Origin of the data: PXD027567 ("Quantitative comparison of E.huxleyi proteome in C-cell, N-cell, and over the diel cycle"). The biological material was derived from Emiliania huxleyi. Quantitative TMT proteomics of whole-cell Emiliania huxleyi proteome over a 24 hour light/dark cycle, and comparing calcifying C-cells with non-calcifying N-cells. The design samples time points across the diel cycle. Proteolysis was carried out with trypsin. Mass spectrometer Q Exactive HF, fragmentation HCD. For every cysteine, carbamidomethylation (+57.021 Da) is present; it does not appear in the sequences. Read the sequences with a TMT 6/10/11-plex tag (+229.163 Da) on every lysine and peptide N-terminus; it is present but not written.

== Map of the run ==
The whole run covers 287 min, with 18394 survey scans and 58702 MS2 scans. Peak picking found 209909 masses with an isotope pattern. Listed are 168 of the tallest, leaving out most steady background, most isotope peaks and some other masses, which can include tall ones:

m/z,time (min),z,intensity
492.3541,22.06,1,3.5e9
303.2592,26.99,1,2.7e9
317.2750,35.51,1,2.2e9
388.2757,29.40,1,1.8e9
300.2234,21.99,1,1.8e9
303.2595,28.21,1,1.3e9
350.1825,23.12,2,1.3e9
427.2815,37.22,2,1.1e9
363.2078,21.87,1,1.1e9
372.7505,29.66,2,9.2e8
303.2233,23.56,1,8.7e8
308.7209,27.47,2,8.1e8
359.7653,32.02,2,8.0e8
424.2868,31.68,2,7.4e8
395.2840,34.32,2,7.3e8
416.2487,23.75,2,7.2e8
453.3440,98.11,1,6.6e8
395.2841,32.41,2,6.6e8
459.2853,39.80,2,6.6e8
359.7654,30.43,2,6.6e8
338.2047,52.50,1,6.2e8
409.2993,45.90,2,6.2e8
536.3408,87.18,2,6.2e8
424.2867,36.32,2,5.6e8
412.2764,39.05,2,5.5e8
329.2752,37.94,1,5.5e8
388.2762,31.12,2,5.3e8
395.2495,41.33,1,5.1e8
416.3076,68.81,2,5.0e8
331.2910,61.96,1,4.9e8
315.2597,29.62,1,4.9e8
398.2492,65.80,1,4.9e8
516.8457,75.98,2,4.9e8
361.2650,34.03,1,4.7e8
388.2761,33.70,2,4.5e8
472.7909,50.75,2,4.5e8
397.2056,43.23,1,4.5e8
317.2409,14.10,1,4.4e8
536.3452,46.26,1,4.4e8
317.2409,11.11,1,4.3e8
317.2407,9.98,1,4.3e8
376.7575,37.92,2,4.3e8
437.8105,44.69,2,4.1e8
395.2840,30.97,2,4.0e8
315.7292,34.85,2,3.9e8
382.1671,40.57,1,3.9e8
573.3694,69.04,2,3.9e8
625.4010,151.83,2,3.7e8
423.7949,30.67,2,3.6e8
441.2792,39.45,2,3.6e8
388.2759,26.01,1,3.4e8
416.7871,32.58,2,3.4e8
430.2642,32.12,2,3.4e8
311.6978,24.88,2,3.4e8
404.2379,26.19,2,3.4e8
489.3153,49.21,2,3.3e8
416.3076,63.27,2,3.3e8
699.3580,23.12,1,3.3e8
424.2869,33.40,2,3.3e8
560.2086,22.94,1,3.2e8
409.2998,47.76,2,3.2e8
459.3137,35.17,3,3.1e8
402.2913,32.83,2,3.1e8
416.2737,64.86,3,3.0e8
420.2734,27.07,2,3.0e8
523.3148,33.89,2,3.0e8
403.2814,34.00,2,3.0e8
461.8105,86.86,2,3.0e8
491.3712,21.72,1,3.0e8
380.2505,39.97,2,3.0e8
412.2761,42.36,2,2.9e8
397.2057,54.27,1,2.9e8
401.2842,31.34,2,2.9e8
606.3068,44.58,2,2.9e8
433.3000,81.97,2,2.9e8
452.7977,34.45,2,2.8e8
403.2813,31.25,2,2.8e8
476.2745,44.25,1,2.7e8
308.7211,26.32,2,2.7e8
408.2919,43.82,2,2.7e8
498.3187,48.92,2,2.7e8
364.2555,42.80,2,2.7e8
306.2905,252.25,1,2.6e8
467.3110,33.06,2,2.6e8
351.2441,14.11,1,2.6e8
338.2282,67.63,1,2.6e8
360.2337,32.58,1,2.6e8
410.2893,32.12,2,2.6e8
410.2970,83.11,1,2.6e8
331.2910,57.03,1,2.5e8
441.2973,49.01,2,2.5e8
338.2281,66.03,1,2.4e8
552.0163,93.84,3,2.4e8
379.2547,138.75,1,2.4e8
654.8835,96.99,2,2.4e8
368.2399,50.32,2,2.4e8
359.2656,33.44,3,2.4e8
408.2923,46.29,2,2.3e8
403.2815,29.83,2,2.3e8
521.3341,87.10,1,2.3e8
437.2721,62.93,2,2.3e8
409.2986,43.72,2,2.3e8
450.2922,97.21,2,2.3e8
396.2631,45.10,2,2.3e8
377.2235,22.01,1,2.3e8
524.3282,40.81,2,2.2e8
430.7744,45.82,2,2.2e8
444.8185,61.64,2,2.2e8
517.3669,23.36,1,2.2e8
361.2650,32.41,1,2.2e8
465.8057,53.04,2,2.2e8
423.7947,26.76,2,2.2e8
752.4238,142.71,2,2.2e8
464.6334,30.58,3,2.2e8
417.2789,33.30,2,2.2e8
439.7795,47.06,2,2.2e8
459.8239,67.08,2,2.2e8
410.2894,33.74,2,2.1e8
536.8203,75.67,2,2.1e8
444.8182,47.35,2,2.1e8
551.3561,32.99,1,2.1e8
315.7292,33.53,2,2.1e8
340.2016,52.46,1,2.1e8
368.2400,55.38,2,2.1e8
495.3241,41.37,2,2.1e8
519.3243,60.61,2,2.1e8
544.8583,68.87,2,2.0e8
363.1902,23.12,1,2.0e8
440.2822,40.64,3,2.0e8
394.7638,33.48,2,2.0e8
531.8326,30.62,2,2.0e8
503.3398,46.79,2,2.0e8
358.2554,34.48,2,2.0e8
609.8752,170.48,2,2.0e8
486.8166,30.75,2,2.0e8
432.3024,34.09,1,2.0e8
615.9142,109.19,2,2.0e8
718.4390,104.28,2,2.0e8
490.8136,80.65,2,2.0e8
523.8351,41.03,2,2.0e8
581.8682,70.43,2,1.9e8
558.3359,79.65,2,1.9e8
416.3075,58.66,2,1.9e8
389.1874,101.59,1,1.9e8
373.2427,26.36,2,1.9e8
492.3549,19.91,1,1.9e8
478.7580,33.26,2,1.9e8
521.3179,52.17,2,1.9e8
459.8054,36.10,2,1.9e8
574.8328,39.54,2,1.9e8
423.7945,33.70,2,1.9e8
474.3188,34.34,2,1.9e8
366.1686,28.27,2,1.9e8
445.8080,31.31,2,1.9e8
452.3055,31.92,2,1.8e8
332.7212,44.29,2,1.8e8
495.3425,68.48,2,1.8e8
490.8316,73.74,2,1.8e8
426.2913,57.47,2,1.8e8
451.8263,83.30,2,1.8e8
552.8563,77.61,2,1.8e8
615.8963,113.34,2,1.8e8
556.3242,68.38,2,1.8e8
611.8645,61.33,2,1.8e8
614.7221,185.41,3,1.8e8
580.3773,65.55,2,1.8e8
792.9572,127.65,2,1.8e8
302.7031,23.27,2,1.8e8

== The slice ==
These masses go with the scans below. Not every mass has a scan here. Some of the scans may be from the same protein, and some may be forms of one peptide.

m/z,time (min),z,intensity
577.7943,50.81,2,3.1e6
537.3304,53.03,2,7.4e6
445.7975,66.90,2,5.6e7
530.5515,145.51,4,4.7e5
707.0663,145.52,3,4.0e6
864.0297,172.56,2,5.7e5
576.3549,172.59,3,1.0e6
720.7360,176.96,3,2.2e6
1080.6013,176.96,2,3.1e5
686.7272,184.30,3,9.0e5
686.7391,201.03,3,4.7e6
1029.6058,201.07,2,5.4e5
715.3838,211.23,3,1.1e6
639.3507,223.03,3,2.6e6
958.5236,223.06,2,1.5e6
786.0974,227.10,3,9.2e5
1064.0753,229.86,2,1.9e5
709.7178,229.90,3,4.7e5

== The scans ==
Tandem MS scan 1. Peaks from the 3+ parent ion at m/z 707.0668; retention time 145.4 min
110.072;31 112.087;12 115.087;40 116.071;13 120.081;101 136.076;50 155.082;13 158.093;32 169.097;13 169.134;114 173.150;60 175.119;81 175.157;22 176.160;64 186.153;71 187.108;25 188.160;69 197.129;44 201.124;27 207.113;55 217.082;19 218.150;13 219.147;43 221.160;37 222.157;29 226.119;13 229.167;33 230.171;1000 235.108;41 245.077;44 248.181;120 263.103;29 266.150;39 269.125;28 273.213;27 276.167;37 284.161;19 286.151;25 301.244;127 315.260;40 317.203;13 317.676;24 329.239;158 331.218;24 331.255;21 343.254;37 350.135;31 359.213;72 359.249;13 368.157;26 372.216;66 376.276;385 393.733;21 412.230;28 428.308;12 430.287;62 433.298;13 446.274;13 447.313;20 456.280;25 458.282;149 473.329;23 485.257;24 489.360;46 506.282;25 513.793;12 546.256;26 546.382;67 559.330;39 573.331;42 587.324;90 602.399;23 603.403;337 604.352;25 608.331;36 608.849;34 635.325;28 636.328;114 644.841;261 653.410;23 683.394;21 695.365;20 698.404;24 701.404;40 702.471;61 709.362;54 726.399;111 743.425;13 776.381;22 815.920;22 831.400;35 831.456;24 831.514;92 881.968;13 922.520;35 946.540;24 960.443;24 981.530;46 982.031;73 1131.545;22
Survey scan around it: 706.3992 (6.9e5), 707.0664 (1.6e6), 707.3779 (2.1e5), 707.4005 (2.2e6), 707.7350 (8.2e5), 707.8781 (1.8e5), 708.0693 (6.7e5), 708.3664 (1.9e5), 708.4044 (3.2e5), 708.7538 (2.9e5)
Possible identities: {"VEERPVSFDEVGGLK": 0.99}
Peak labels:
y1+ +K	376.276
y2+ +L	489.360
y3+ +G	546.382
y4+ +G	603.403
y5+ +V	702.471
y6+ +E	831.514
y7+ +D	946.540
y13++	831.456
b1+ +V	329.239
b2+ +E	458.282
b3+ +E	587.324
b4+ +R	743.425
b4++	372.216
b7++ +PVS	513.793
b9++ +FD	644.841
b10++ +E	709.362
b13++ +VGG	815.920
y1-NH3+	359.249
b4-NH3+	726.399
b5-NH3++	412.230
b6-NH3+	922.520
b9-NH3++	636.328
a1+	301.244
a2+	430.287
a3+	559.330
VS-H2O internal	169.097
PV-CO internal	169.134
VS internal	187.108
PV internal	197.129
SF-CO internal	207.113
DE-CO internal	217.082
SF internal	235.108
DE internal	245.077
FD internal	263.103
PVS-H2O internal	266.150
PVS internal	284.161
ER internal	286.151
SFD internal	350.135
PVSFD internal	546.256
immonium R-NH3	112.087
immonium F	120.081
whole tag	230.171

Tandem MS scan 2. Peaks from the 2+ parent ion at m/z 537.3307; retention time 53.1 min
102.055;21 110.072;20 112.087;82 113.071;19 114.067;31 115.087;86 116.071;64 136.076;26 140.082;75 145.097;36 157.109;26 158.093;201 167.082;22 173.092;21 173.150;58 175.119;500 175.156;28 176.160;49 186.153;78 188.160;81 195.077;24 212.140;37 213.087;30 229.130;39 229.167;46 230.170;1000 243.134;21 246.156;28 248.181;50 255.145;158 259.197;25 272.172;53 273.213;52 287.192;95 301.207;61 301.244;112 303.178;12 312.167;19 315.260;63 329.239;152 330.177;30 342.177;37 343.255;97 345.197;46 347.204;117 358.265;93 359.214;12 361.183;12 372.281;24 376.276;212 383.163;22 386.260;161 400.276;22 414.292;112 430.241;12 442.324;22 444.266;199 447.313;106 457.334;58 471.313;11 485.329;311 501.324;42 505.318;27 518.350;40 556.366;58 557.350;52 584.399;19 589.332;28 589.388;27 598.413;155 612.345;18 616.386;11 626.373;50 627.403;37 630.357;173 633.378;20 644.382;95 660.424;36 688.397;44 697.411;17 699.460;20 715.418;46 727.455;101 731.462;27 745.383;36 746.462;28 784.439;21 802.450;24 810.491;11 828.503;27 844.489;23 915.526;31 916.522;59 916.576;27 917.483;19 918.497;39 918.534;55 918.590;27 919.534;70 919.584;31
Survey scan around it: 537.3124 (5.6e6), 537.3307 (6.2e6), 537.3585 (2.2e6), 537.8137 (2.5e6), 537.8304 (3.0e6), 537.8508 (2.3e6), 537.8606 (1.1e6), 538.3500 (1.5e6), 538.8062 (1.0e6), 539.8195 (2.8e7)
Possible identities: {"GVVLETAR": 0.99}
Peak labels:
y1+ +R	175.119
y2+ +A	246.156
y3+ +T	347.204
y5+ +LE	589.332
y6+ +V	688.397
b1+ +G	287.192
b2+ +V	386.260
b3+ +V	485.329
b4+ +L	598.413
b5+ +E	727.455
b6+ +T	828.503
y1-H2O+	157.109
y1-NH3+	158.093
y2-NH3+	229.130
y3-NH3+	330.177
b6-H2O+	810.491
a1+	259.197
a2+	358.265
a3+	457.334
a5+	699.460
immonium E	102.055
immonium R-NH3	112.087
whole tag	230.170
Likely interfering peptide: VDLSASPR, 2+, precursor 537.31. Ions: y2+ 272.172, y4+ 430.241, b2+ 444.266, b3+ 557.350, y6+ 630.357, b4+ 644.382, b5+ 715.418, y7+ 745.383, b6+ 802.450

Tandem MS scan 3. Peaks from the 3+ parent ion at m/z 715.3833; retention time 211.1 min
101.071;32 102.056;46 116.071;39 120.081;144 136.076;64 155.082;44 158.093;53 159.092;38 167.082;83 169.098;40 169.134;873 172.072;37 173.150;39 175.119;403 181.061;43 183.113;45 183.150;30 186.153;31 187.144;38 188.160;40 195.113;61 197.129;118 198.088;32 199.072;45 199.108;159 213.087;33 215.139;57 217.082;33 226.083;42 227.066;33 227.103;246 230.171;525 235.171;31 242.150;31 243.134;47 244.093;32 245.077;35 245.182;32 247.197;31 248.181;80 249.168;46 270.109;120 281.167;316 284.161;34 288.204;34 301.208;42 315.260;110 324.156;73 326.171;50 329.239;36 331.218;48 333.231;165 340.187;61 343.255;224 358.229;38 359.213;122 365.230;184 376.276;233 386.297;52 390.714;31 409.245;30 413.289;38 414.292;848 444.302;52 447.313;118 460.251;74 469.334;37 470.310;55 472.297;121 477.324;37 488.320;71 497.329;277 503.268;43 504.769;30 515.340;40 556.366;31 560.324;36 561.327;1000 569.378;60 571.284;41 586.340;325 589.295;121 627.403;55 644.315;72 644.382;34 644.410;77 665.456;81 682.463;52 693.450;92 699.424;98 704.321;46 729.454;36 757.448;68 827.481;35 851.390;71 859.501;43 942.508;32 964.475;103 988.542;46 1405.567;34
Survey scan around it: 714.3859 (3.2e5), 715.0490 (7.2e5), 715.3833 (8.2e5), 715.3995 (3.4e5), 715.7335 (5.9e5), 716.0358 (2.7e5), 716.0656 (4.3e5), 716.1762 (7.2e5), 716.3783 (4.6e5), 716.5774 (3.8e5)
Possible identities: {"LAM[+15.9949]PVVPPELFDEAVDR with an M+1 precursor": 0.99}
Peak labels:
y1+ +R	175.119
y3++ +VD	195.113
y4+ +A	460.251
y5+ +E	589.295
y6+ +D	704.321
y7+ +F	851.390
y8+ +L	964.475
y11++ +PPE	644.315
b1+ +L	343.255
b2+ +A	414.292
b3+ +M[+15.9949]	561.327
b5+ +PV	757.448
y1-NH3+	158.093
y5-H2O+	571.284
b3-CH4SO+	497.329
b5-CH4SO+	693.450
a1+	315.260
a2+	386.297
a5+	729.454
PPE internal	324.156
PEL internal	340.187
immonium E	102.056
immonium F	120.081
whole tag	230.171

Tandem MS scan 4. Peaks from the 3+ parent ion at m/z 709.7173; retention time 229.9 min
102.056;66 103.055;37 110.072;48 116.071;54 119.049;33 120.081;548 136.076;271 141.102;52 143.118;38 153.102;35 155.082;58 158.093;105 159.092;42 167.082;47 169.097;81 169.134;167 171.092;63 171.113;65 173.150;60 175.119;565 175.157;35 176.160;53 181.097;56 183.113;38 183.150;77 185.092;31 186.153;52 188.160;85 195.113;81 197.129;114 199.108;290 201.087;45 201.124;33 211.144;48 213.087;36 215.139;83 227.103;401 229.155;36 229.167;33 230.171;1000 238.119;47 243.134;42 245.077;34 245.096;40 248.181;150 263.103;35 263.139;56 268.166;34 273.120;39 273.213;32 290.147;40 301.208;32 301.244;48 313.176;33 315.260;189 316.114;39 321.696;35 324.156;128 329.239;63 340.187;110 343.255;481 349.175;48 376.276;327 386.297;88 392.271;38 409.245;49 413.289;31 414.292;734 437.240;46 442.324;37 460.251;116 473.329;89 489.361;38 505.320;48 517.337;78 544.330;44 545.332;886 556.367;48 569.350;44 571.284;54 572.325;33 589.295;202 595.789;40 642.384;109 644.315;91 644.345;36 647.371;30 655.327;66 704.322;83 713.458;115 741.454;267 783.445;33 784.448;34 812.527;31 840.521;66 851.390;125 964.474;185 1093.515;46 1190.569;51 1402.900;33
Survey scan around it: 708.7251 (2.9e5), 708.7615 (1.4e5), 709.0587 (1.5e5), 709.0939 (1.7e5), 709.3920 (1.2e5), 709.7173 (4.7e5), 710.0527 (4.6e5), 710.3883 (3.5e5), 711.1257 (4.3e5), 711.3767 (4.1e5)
Possible identities: {"LAMPVVPPELFDEAVDR": 0.99}
Peak labels:
y1+ +R	175.119
y2+ +D	290.147
y3++ +V	195.113
y4+ +A	460.251
y5+ +E	589.295
y6+ +D	704.322
y7+ +F	851.390
y8+ +L	964.474
y9+ +E	1093.515
y10+ +P	1190.569
y10++	595.789
y11++ +P	644.315
b1+ +L	343.255
b2+ +A	414.292
b3+ +M	545.332
b4+ +P	642.384
b5+ +V	741.454
b6+ +V	840.521
y1-NH3+	158.093
y2-NH3+	273.120
y5-H2O+	571.284
a1+	315.260
a2+	386.297
a3+	517.337
a5+	713.458
a6+	812.527
AV-CO internal	143.118
PV-CO internal	169.134
AV internal	171.113
PV internal	197.129
PE-CO internal	199.108
EA internal	201.087
EL-CO internal	215.139
PE internal	227.103
EL internal	243.134
DE internal	245.077
FD internal	263.103
DEA internal	316.114
PPE internal	324.156
PEL internal	340.187
PPEL internal	437.240
immonium E	102.056
immonium F	120.081
whole tag	230.171

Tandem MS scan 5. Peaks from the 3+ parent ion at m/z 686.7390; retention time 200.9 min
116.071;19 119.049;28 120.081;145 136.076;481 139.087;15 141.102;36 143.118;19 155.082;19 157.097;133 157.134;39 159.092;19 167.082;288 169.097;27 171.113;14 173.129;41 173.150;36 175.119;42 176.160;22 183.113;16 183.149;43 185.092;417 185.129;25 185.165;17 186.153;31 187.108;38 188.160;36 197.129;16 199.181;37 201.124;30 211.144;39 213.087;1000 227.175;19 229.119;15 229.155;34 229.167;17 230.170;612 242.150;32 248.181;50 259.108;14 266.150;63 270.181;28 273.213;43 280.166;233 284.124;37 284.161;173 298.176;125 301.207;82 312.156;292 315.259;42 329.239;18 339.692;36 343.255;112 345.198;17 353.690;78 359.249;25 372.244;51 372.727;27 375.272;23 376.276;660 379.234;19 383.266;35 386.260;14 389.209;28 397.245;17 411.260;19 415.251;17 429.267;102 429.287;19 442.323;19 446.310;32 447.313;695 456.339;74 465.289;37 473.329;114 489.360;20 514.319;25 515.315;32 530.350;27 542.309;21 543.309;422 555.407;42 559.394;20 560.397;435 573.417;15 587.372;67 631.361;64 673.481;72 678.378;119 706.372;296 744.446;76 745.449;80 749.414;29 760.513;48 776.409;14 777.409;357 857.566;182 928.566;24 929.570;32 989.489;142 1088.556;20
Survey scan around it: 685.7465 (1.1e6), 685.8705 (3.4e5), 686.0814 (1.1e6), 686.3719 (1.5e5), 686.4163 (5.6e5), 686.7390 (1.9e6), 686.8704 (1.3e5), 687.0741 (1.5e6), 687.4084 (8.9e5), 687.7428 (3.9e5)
Possible identities: {"AAGNYAPDVLPSILAK": 0.99}
Peak labels:
y1+ +K	376.276
y2+ +A	447.313
y3+ +L	560.397
y4+ +I	673.481
y5+ +S	760.513
y6+ +P	857.566
y6++	429.287
b1+ +A	301.207
b2+ +A	372.244
b3+ +G	429.267
b4+ +N	543.309
b5+ +Y	706.372
b6+ +A	777.409
b8+ +PD	989.489
b9+ +V	1088.556
y1-NH3+	359.249
a1+	273.213
a4+	515.315
a5+	678.378
a6+	749.414
AP-CO internal	141.102
PS-CO internal	157.097
LA-CO internal	157.134
PS-H2O internal	167.082
AP internal	169.097
SI-CO internal	173.129
SI-H2O internal	183.113
LP-CO internal	183.149
PS internal	185.092
LA internal	185.129
IL-CO internal	199.181
SI internal	201.124
LP internal	211.144
PD internal	213.087
IL internal	227.175
LPS-H2O internal	280.166
APD internal	284.124
LPS internal	298.176
PDV internal	312.156
VLPS internal	397.245
LPSI internal	411.260
immonium Y	136.076
whole tag	230.170

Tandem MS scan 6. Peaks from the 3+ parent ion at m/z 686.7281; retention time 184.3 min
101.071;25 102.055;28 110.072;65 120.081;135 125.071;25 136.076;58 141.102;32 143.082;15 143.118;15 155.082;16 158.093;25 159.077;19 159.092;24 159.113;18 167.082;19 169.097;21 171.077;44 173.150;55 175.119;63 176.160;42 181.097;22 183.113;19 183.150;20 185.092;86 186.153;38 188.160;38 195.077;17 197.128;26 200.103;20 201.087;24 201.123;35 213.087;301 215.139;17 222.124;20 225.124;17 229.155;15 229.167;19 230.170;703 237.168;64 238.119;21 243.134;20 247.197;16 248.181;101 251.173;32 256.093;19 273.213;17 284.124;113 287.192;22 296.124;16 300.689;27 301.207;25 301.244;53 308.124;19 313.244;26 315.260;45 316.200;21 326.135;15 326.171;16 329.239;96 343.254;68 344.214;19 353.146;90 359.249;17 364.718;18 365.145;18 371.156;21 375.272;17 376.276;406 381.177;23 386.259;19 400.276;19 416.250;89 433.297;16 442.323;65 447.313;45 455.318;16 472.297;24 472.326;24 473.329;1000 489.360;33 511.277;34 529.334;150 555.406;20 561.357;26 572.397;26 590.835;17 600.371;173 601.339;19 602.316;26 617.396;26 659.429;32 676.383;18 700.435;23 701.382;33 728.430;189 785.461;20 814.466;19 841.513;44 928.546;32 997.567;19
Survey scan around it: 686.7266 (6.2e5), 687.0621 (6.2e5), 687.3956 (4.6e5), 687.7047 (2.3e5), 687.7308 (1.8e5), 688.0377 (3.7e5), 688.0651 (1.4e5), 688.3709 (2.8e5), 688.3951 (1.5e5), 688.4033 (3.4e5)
Possible identities: {"WLAQLSSTPDASVPK": 0.99}
Peak labels:
y1+ +K	376.276
y2+ +P	473.329
y2++	237.168
y3+ +V	572.397
y4+ +S	659.429
b1+ +W	416.250
b2+ +L	529.334
b3+ +A	600.371
b4+ +Q	728.430
b5+ +L	841.513
b6+ +S	928.546
y1-NH3+	359.249
y2-H2O+	455.318
b7-H2O+	997.567
a4+	700.435
PDA internal	284.124
PDAS internal	371.156
immonium Q	101.071
immonium W	159.092
whole tag	230.170

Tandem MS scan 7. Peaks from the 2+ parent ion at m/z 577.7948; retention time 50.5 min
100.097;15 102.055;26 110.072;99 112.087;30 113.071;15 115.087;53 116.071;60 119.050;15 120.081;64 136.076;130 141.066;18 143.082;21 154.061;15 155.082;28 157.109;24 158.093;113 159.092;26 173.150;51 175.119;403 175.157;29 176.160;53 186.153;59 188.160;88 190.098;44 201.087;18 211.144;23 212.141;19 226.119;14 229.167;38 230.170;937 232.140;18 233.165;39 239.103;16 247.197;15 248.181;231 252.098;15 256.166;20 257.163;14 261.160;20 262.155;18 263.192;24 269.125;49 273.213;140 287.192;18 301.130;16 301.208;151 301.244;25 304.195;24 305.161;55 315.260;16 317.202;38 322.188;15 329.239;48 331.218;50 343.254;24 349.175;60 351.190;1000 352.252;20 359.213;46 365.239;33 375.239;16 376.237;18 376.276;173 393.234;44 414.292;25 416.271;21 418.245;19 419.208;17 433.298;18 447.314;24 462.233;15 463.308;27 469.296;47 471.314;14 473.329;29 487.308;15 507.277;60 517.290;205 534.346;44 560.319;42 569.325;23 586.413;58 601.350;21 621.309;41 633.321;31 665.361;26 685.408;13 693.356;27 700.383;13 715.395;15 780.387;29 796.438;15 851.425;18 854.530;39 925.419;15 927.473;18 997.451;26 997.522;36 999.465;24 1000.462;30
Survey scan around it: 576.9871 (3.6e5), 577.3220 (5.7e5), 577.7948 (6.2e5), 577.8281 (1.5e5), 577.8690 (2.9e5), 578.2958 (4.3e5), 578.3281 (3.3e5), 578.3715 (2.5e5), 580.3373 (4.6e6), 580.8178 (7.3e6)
Possible identities: {"YNWSAER": 0.90}
Peak labels:
y1+ +R	175.119
y4+ +SAE	462.233
b1+ +Y	393.234
b2+ +N	507.277
b3+ +W	693.356
b4+ +S	780.387
b5+ +A	851.425
y1-H2O+	157.109
y1-NH3+	158.093
a1+	365.239
a3+	665.361
immonium E	102.055
immonium R-NH3	112.087
immonium Y	136.076
immonium W	159.092
whole tag	230.170

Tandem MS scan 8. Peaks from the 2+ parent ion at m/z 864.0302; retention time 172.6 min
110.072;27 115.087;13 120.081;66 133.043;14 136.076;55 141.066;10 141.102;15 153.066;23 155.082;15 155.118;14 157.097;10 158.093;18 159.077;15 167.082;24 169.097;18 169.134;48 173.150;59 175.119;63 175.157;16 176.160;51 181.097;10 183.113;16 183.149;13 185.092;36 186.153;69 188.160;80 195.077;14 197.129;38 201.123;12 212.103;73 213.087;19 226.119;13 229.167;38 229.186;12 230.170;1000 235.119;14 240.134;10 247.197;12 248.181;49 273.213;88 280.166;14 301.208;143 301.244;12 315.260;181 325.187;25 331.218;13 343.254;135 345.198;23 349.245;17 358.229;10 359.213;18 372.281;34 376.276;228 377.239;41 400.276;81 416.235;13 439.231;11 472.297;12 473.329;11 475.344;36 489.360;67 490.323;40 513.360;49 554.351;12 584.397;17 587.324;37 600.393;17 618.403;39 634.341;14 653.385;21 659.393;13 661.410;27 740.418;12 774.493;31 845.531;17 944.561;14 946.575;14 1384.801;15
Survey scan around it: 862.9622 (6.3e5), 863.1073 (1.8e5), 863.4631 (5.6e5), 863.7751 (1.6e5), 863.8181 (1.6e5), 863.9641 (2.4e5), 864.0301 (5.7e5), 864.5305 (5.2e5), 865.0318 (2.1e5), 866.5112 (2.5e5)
Possible identities: {"IPNLNTAGVEIK": 0.99}
Peak labels:
y1+ +K	376.276
y2+ +I	489.360
y3+ +E	618.403
y5+ +GV	774.493
y6+ +A	845.531
y7+ +T	946.575
y11+	1384.801
b1+ +I	343.254
b3+ +PN	554.351
y3-H2O+	600.393
a1+	315.260
PNL internal	325.187
PNLN internal	439.231
whole tag	230.170

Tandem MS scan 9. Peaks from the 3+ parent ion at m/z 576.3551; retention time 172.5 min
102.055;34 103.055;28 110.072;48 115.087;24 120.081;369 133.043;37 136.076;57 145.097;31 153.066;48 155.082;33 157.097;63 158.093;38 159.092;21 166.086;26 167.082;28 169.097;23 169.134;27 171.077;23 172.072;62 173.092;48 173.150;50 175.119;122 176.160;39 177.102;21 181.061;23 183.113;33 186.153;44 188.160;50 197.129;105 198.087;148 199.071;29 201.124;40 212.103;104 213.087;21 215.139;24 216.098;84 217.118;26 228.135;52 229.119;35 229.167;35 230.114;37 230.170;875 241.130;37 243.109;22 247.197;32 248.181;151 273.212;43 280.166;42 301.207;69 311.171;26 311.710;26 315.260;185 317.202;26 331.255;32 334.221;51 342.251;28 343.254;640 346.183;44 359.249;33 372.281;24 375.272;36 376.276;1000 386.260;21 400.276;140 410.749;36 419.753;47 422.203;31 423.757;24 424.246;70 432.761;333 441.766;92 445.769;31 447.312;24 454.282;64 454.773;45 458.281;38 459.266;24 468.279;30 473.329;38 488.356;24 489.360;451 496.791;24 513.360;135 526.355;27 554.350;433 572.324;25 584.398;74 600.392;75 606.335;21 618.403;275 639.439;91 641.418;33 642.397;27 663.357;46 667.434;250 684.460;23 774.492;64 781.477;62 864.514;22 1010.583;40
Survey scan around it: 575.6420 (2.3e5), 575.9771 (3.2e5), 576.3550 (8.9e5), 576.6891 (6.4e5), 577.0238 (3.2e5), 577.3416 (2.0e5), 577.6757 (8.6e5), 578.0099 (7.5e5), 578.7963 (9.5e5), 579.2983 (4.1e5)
Same neutral mass as scan 8, at another charge and at about the same time. The peaks in common include scan 8's b1+, b3+, y1+, y2+, y3+ and y5+.
Possible identities: {"IPNLNTAGVEIK": 0.99}
Peak labels:
y1+ +K	376.276
y2+ +I	489.360
y3+ +E	618.403
y5+ +GV	774.492
b1+ +I	343.254
b3+ +PN	554.350
b4+ +L	667.434
b5+ +N	781.477
b8+ +TAG	1010.583
y1-NH3+	359.249
y3-H2O+	600.392
b6-H2O+	864.514
a1+	315.260
a3+	526.355
a4+	639.439
TAG-H2O internal	212.103
AGV internal	228.135
TAG internal	230.114
immonium E	102.055
whole tag	230.170
Likely interfering peptide: AVLAGNCFGFIGNR, 3+, precursor 575.64. Ions: y1+ 175.119, y3+ 346.183, b2+ 400.276, y4+ 459.266, b3+ 513.360, b4+ 584.398, y5+ 606.335, b5+ 641.418, y6+ 663.357

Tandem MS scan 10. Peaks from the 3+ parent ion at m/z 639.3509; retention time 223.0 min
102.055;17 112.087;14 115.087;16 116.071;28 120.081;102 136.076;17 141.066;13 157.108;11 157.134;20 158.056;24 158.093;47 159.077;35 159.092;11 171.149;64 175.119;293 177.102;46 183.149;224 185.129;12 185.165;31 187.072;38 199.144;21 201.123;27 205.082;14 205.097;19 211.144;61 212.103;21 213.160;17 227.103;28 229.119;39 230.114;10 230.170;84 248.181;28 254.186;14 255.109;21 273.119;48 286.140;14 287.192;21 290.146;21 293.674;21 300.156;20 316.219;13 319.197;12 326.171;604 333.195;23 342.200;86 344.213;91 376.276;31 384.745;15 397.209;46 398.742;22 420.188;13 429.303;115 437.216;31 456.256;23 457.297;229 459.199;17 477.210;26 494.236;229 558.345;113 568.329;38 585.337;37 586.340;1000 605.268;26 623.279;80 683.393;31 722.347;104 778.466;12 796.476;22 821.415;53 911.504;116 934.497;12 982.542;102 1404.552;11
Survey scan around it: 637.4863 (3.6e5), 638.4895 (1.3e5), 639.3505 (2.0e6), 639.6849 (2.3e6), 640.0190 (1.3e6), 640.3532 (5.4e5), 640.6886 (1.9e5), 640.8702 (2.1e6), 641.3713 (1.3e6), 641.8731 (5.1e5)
Possible identities: {"GGLEPIDALVVEGFDR": 0.99}
Peak labels:
y1+ +R	175.119
y2+ +D	290.146
y3+ +F	437.216
y4+ +G	494.236
y5+ +E	623.279
y6+ +V	722.347
y7+ +V	821.415
y8+ +L	934.497
b1+ +G	287.192
b2+ +G	344.213
b3+ +L	457.297
b4+ +E	586.340
b5+ +P	683.393
b6+ +I	796.476
b7+ +D	911.504
b8+ +A	982.542
y1-H2O+	157.108
y1-NH3+	158.093
y2-NH3+	273.119
y3-NH3+	420.188
y4-NH3+	477.210
y5-H2O+	605.268
b4-H2O+	568.329
b6-H2O+	778.466
a2+	316.219
a3+	429.303
a4+	558.345
AL-CO internal	157.134
DA-CO internal	159.077
VV-CO internal	171.149
GF-CO internal	177.102
PI-CO internal	183.149
AL internal	185.129
LV-CO internal	185.165
DA internal	187.072
VV internal	199.144
ID-CO internal	201.123
GF internal	205.097
PI internal	211.144
LV internal	213.160
EP internal	227.103
ID internal	229.119
VEG internal	286.140
GLE internal	300.156
PID internal	326.171
GLEP internal	397.209
immonium E	102.055
immonium R-NH3	112.087
immonium F	120.081
whole tag	230.170

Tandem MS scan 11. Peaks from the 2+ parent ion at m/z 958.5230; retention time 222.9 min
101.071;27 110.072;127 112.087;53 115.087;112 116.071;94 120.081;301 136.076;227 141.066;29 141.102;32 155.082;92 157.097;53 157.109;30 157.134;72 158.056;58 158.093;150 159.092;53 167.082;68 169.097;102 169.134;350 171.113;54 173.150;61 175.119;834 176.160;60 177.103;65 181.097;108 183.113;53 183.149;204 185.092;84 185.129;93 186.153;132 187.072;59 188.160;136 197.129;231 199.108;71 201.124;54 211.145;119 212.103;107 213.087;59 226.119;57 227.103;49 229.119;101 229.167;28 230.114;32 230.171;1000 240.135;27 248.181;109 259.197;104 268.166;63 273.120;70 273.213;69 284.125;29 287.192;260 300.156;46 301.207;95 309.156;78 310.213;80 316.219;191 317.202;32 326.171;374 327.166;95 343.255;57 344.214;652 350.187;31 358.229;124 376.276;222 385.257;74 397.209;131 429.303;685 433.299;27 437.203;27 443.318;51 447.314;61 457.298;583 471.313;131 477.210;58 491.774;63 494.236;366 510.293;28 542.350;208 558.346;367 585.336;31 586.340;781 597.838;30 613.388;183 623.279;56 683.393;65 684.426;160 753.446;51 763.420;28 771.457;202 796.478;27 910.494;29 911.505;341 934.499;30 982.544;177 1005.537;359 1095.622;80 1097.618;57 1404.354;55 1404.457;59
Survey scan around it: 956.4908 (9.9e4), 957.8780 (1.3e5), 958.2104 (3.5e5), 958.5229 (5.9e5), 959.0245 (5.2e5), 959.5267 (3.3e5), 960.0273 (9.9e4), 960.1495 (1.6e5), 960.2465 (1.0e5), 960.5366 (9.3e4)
The same neutral mass as scan 10, at another charge and at about the same time. The peaks in common include scan 10's b5+, b6+, b7+, b8+, y1+, y4+, y5+ and y8+.
Possible identities: {"GGLEPIDALVVEGFDR": 0.99}
Peak labels:
y1+ +R	175.119
y4+ +GFD	494.236
y5+ +E	623.279
y8+ +LVV	934.499
y9+ +A	1005.537
b1+ +G	287.192
b2+ +G	344.214
b3+ +L	457.298
b4+ +E	586.340
b5+ +P	683.393
b6+ +I	796.478
b7+ +D	911.505
b8+ +A	982.544
b9+ +L	1095.622
y1-H2O+	157.109
y1-NH3+	158.093
y2-NH3+	273.120
y4-NH3+	477.210
a1+	259.197
a2+	316.219
a3+	429.303
a4+	558.346
AL-CO internal	157.134
GL internal	171.113
PI-CO internal	183.149
AL internal	185.129
DA internal	187.072
EP-CO internal	199.108
ID-CO internal	201.124
PI internal	211.145
EP internal	227.103
ID internal	229.119
GLE internal	300.156
PID internal	326.171
GLEP internal	397.209
PIDAL internal	510.293
immonium R-NH3	112.087
immonium F	120.081
whole tag	230.171

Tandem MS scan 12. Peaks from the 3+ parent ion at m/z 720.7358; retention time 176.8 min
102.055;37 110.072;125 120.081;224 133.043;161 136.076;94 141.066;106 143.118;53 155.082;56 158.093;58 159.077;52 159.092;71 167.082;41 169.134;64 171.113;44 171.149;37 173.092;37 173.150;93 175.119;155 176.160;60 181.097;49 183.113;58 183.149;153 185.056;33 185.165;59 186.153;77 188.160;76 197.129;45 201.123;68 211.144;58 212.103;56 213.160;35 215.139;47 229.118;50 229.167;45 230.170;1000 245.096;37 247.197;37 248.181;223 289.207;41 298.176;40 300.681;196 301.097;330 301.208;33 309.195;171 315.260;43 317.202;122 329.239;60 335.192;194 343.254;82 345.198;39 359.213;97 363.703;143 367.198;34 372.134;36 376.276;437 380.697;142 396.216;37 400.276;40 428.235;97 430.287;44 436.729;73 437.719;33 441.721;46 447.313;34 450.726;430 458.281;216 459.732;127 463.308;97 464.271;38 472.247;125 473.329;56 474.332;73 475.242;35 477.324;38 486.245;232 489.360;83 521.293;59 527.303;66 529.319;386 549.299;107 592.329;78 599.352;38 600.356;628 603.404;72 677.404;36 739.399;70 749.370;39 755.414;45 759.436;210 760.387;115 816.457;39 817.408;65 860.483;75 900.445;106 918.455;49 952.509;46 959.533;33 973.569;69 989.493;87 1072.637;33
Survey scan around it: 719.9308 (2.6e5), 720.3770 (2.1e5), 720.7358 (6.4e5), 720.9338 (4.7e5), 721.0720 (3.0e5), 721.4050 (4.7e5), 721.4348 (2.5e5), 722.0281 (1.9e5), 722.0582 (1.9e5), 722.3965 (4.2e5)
Possible identities: {"EVAACGTAVVLTPISSVTR": 0.99}
Peak labels:
y1+ +R	175.119
y5+	549.299
y7+ +PI	759.436
y8+ +T	860.483
y9+ +L	973.569
y10+ +V	1072.637
b1+ +E	359.213
b2+ +V	458.281
b3+ +A	529.319
b4+ +A	600.356
b5+ +C	760.387
b6+ +G	817.408
b7+ +T	918.455
b8+ +A	989.493
y1-NH3+	158.093
b7-H2O+	900.445
a2+	430.287
PIS internal	298.176
immonium E	102.055
immonium C(cam)	133.043
whole tag	230.170

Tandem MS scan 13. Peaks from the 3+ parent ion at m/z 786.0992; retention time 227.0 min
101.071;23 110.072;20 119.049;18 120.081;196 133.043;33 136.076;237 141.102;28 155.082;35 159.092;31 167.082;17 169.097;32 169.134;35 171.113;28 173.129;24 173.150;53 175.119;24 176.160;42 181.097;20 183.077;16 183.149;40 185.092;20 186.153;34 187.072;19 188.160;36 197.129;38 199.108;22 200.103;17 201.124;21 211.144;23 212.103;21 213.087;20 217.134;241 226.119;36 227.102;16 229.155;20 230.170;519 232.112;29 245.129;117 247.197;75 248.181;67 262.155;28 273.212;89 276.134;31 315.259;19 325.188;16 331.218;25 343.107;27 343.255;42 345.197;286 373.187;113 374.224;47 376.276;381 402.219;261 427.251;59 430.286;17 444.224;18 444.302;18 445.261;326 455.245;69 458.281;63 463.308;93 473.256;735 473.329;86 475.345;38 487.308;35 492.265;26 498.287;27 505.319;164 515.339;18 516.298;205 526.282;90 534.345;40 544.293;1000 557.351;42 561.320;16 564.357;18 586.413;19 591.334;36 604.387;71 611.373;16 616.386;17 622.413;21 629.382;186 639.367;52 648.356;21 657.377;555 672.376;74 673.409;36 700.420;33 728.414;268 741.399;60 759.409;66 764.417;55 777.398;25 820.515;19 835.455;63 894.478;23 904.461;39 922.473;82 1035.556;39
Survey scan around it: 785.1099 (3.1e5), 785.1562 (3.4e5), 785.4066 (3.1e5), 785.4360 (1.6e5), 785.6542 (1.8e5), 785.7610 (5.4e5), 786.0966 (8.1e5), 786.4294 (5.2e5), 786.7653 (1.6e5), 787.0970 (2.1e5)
Possible identities: {"DLVDSYLLPFQACVEK with an M+1 precursor": 0.99}
Peak labels:
y1+ +K	376.276
y2+ +E	505.319
y3+ +V	604.387
y4+ +C	764.417
y5+ +A	835.455
b1+ +D	345.197
b2+ +L	458.281
b3+ +V	557.351
b4+ +D	672.376
b5+ +S	759.409
b6+ +Y	922.473
b7+ +L	1035.556
y2-H2O+	487.308
y6-H2O++	473.256
b5-H2O+	741.399
b6-H2O+	904.461
a2+	430.286
a6+	894.478
PFQ internal	373.187
PFQA internal	444.224
immonium Q	101.071
immonium F	120.081
immonium C(cam)	133.043
immonium Y	136.076
whole tag	230.170

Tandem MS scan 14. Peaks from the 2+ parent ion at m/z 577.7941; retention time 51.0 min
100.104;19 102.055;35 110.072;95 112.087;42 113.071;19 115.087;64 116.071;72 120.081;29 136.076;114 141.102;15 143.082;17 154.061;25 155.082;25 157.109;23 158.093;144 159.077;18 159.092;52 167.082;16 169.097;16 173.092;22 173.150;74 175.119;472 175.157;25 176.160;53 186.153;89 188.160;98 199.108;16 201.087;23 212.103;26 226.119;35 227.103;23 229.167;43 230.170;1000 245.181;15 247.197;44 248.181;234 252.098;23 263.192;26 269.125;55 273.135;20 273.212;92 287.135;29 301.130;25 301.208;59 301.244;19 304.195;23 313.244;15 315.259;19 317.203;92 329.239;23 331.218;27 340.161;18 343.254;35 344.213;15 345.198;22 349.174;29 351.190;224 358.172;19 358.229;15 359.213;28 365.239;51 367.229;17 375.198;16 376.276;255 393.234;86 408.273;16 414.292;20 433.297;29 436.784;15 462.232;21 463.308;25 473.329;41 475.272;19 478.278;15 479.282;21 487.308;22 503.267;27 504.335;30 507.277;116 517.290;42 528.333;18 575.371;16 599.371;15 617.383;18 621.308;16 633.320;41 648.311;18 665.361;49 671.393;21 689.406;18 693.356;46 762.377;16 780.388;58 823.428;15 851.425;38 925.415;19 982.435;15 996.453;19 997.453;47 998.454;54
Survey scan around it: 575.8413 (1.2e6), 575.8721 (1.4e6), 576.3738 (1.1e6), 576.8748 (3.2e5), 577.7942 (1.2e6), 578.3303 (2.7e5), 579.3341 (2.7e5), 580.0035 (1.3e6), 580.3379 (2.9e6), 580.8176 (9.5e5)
Same precursor as scan 7. Recurring here: scan 7's b1+, b2+, b3+, b4+, b5+, y1+ and y4+.
Possible identities: {"YNWSAER": 0.99}
Peak labels:
y1+ +R	175.119
y3+ +AE	375.198
y4+ +S	462.232
y5+ +W	648.311
b1+ +Y	393.234
b2+ +N	507.277
b3+ +W	693.356
b4+ +S	780.388
b5+ +A	851.425
y1-H2O+	157.109
y1-NH3+	158.093
y2-NH3+	287.135
y3-NH3+	358.172
b4-H2O+	762.377
a1+	365.239
a2+	479.282
a3+	665.361
a5+	823.428
immonium E	102.055
immonium R-NH3	112.087
immonium Y	136.076
immonium W	159.092
whole tag	230.170

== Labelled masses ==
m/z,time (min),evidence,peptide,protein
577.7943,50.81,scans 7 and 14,YNWSAER,Branched-chain amino acid aminotransferase (R1F672)
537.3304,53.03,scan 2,GVVLETAR,Branched-chain amino acid aminotransferase (R1F672)
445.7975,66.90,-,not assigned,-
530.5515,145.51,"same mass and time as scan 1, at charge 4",VEERPVSFDEVGGLK,Branched-chain amino acid aminotransferase (R1F672)
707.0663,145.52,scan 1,VEERPVSFDEVGGLK,Branched-chain amino acid aminotransferase (R1F672)
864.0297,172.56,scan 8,IPNLNTAGVEIK,Fibronectin type III-like domain-containing protein (R1B2X9)
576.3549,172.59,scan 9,IPNLNTAGVEIK,Fibronectin type III-like domain-containing protein (R1B2X9)
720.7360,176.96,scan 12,EVAACGTAVVLTPISSVTR,Branched-chain amino acid aminotransferase (R1F672)
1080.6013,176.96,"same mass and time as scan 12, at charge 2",EVAACGTAVVLTPISSVTR,Branched-chain amino acid aminotransferase (R1F672)
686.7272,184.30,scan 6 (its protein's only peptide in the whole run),WLAQLSSTPDASVPK,Peptidase S53 activation domain-containing protein (A0A7S3TGF1) (rests on one peptide)
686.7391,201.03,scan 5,AAGNYAPDVLPSILAK,Branched-chain amino acid aminotransferase (R1F672)
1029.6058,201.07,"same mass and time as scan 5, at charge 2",AAGNYAPDVLPSILAK,Branched-chain amino acid aminotransferase (R1F672)
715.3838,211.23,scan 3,LAM[+15.9949]PVVPPELFDEAVDR with an M+1 precursor,Branched-chain amino acid aminotransferase (R1F672)
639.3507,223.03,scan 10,GGLEPIDALVVEGFDR,Branched-chain amino acid aminotransferase (R1F672)
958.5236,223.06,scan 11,GGLEPIDALVVEGFDR,Branched-chain amino acid aminotransferase (R1F672)
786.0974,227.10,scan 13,DLVDSYLLPFQACVEK with an M+1 precursor,Fibronectin type III-like domain-containing protein (R1B2X9)
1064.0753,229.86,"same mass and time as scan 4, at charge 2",LAMPVVPPELFDEAVDR,Branched-chain amino acid aminotransferase (R1F672)
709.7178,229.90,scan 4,LAMPVVPPELFDEAVDR,Branched-chain amino acid aminotransferase (R1F672)

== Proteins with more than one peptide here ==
- Scans 1, 2, 3, 4, 5, 7, 10, 11, 12 and 14: 7 peptides of Branched-chain amino acid aminotransferase (EMIHUDRAFT_429767, R1F672). These scans cover residues 44-50, 111-127, 181-196, 207-222, 272-279 and 285-318 of its 373 residues.
- Scans 8, 9 and 13: 2 peptides of Fibronectin type III-like domain-containing protein (EMIHUDRAFT_466319, R1B2X9). These scans cover residues 53-64 and 215-230 of its 749 residues.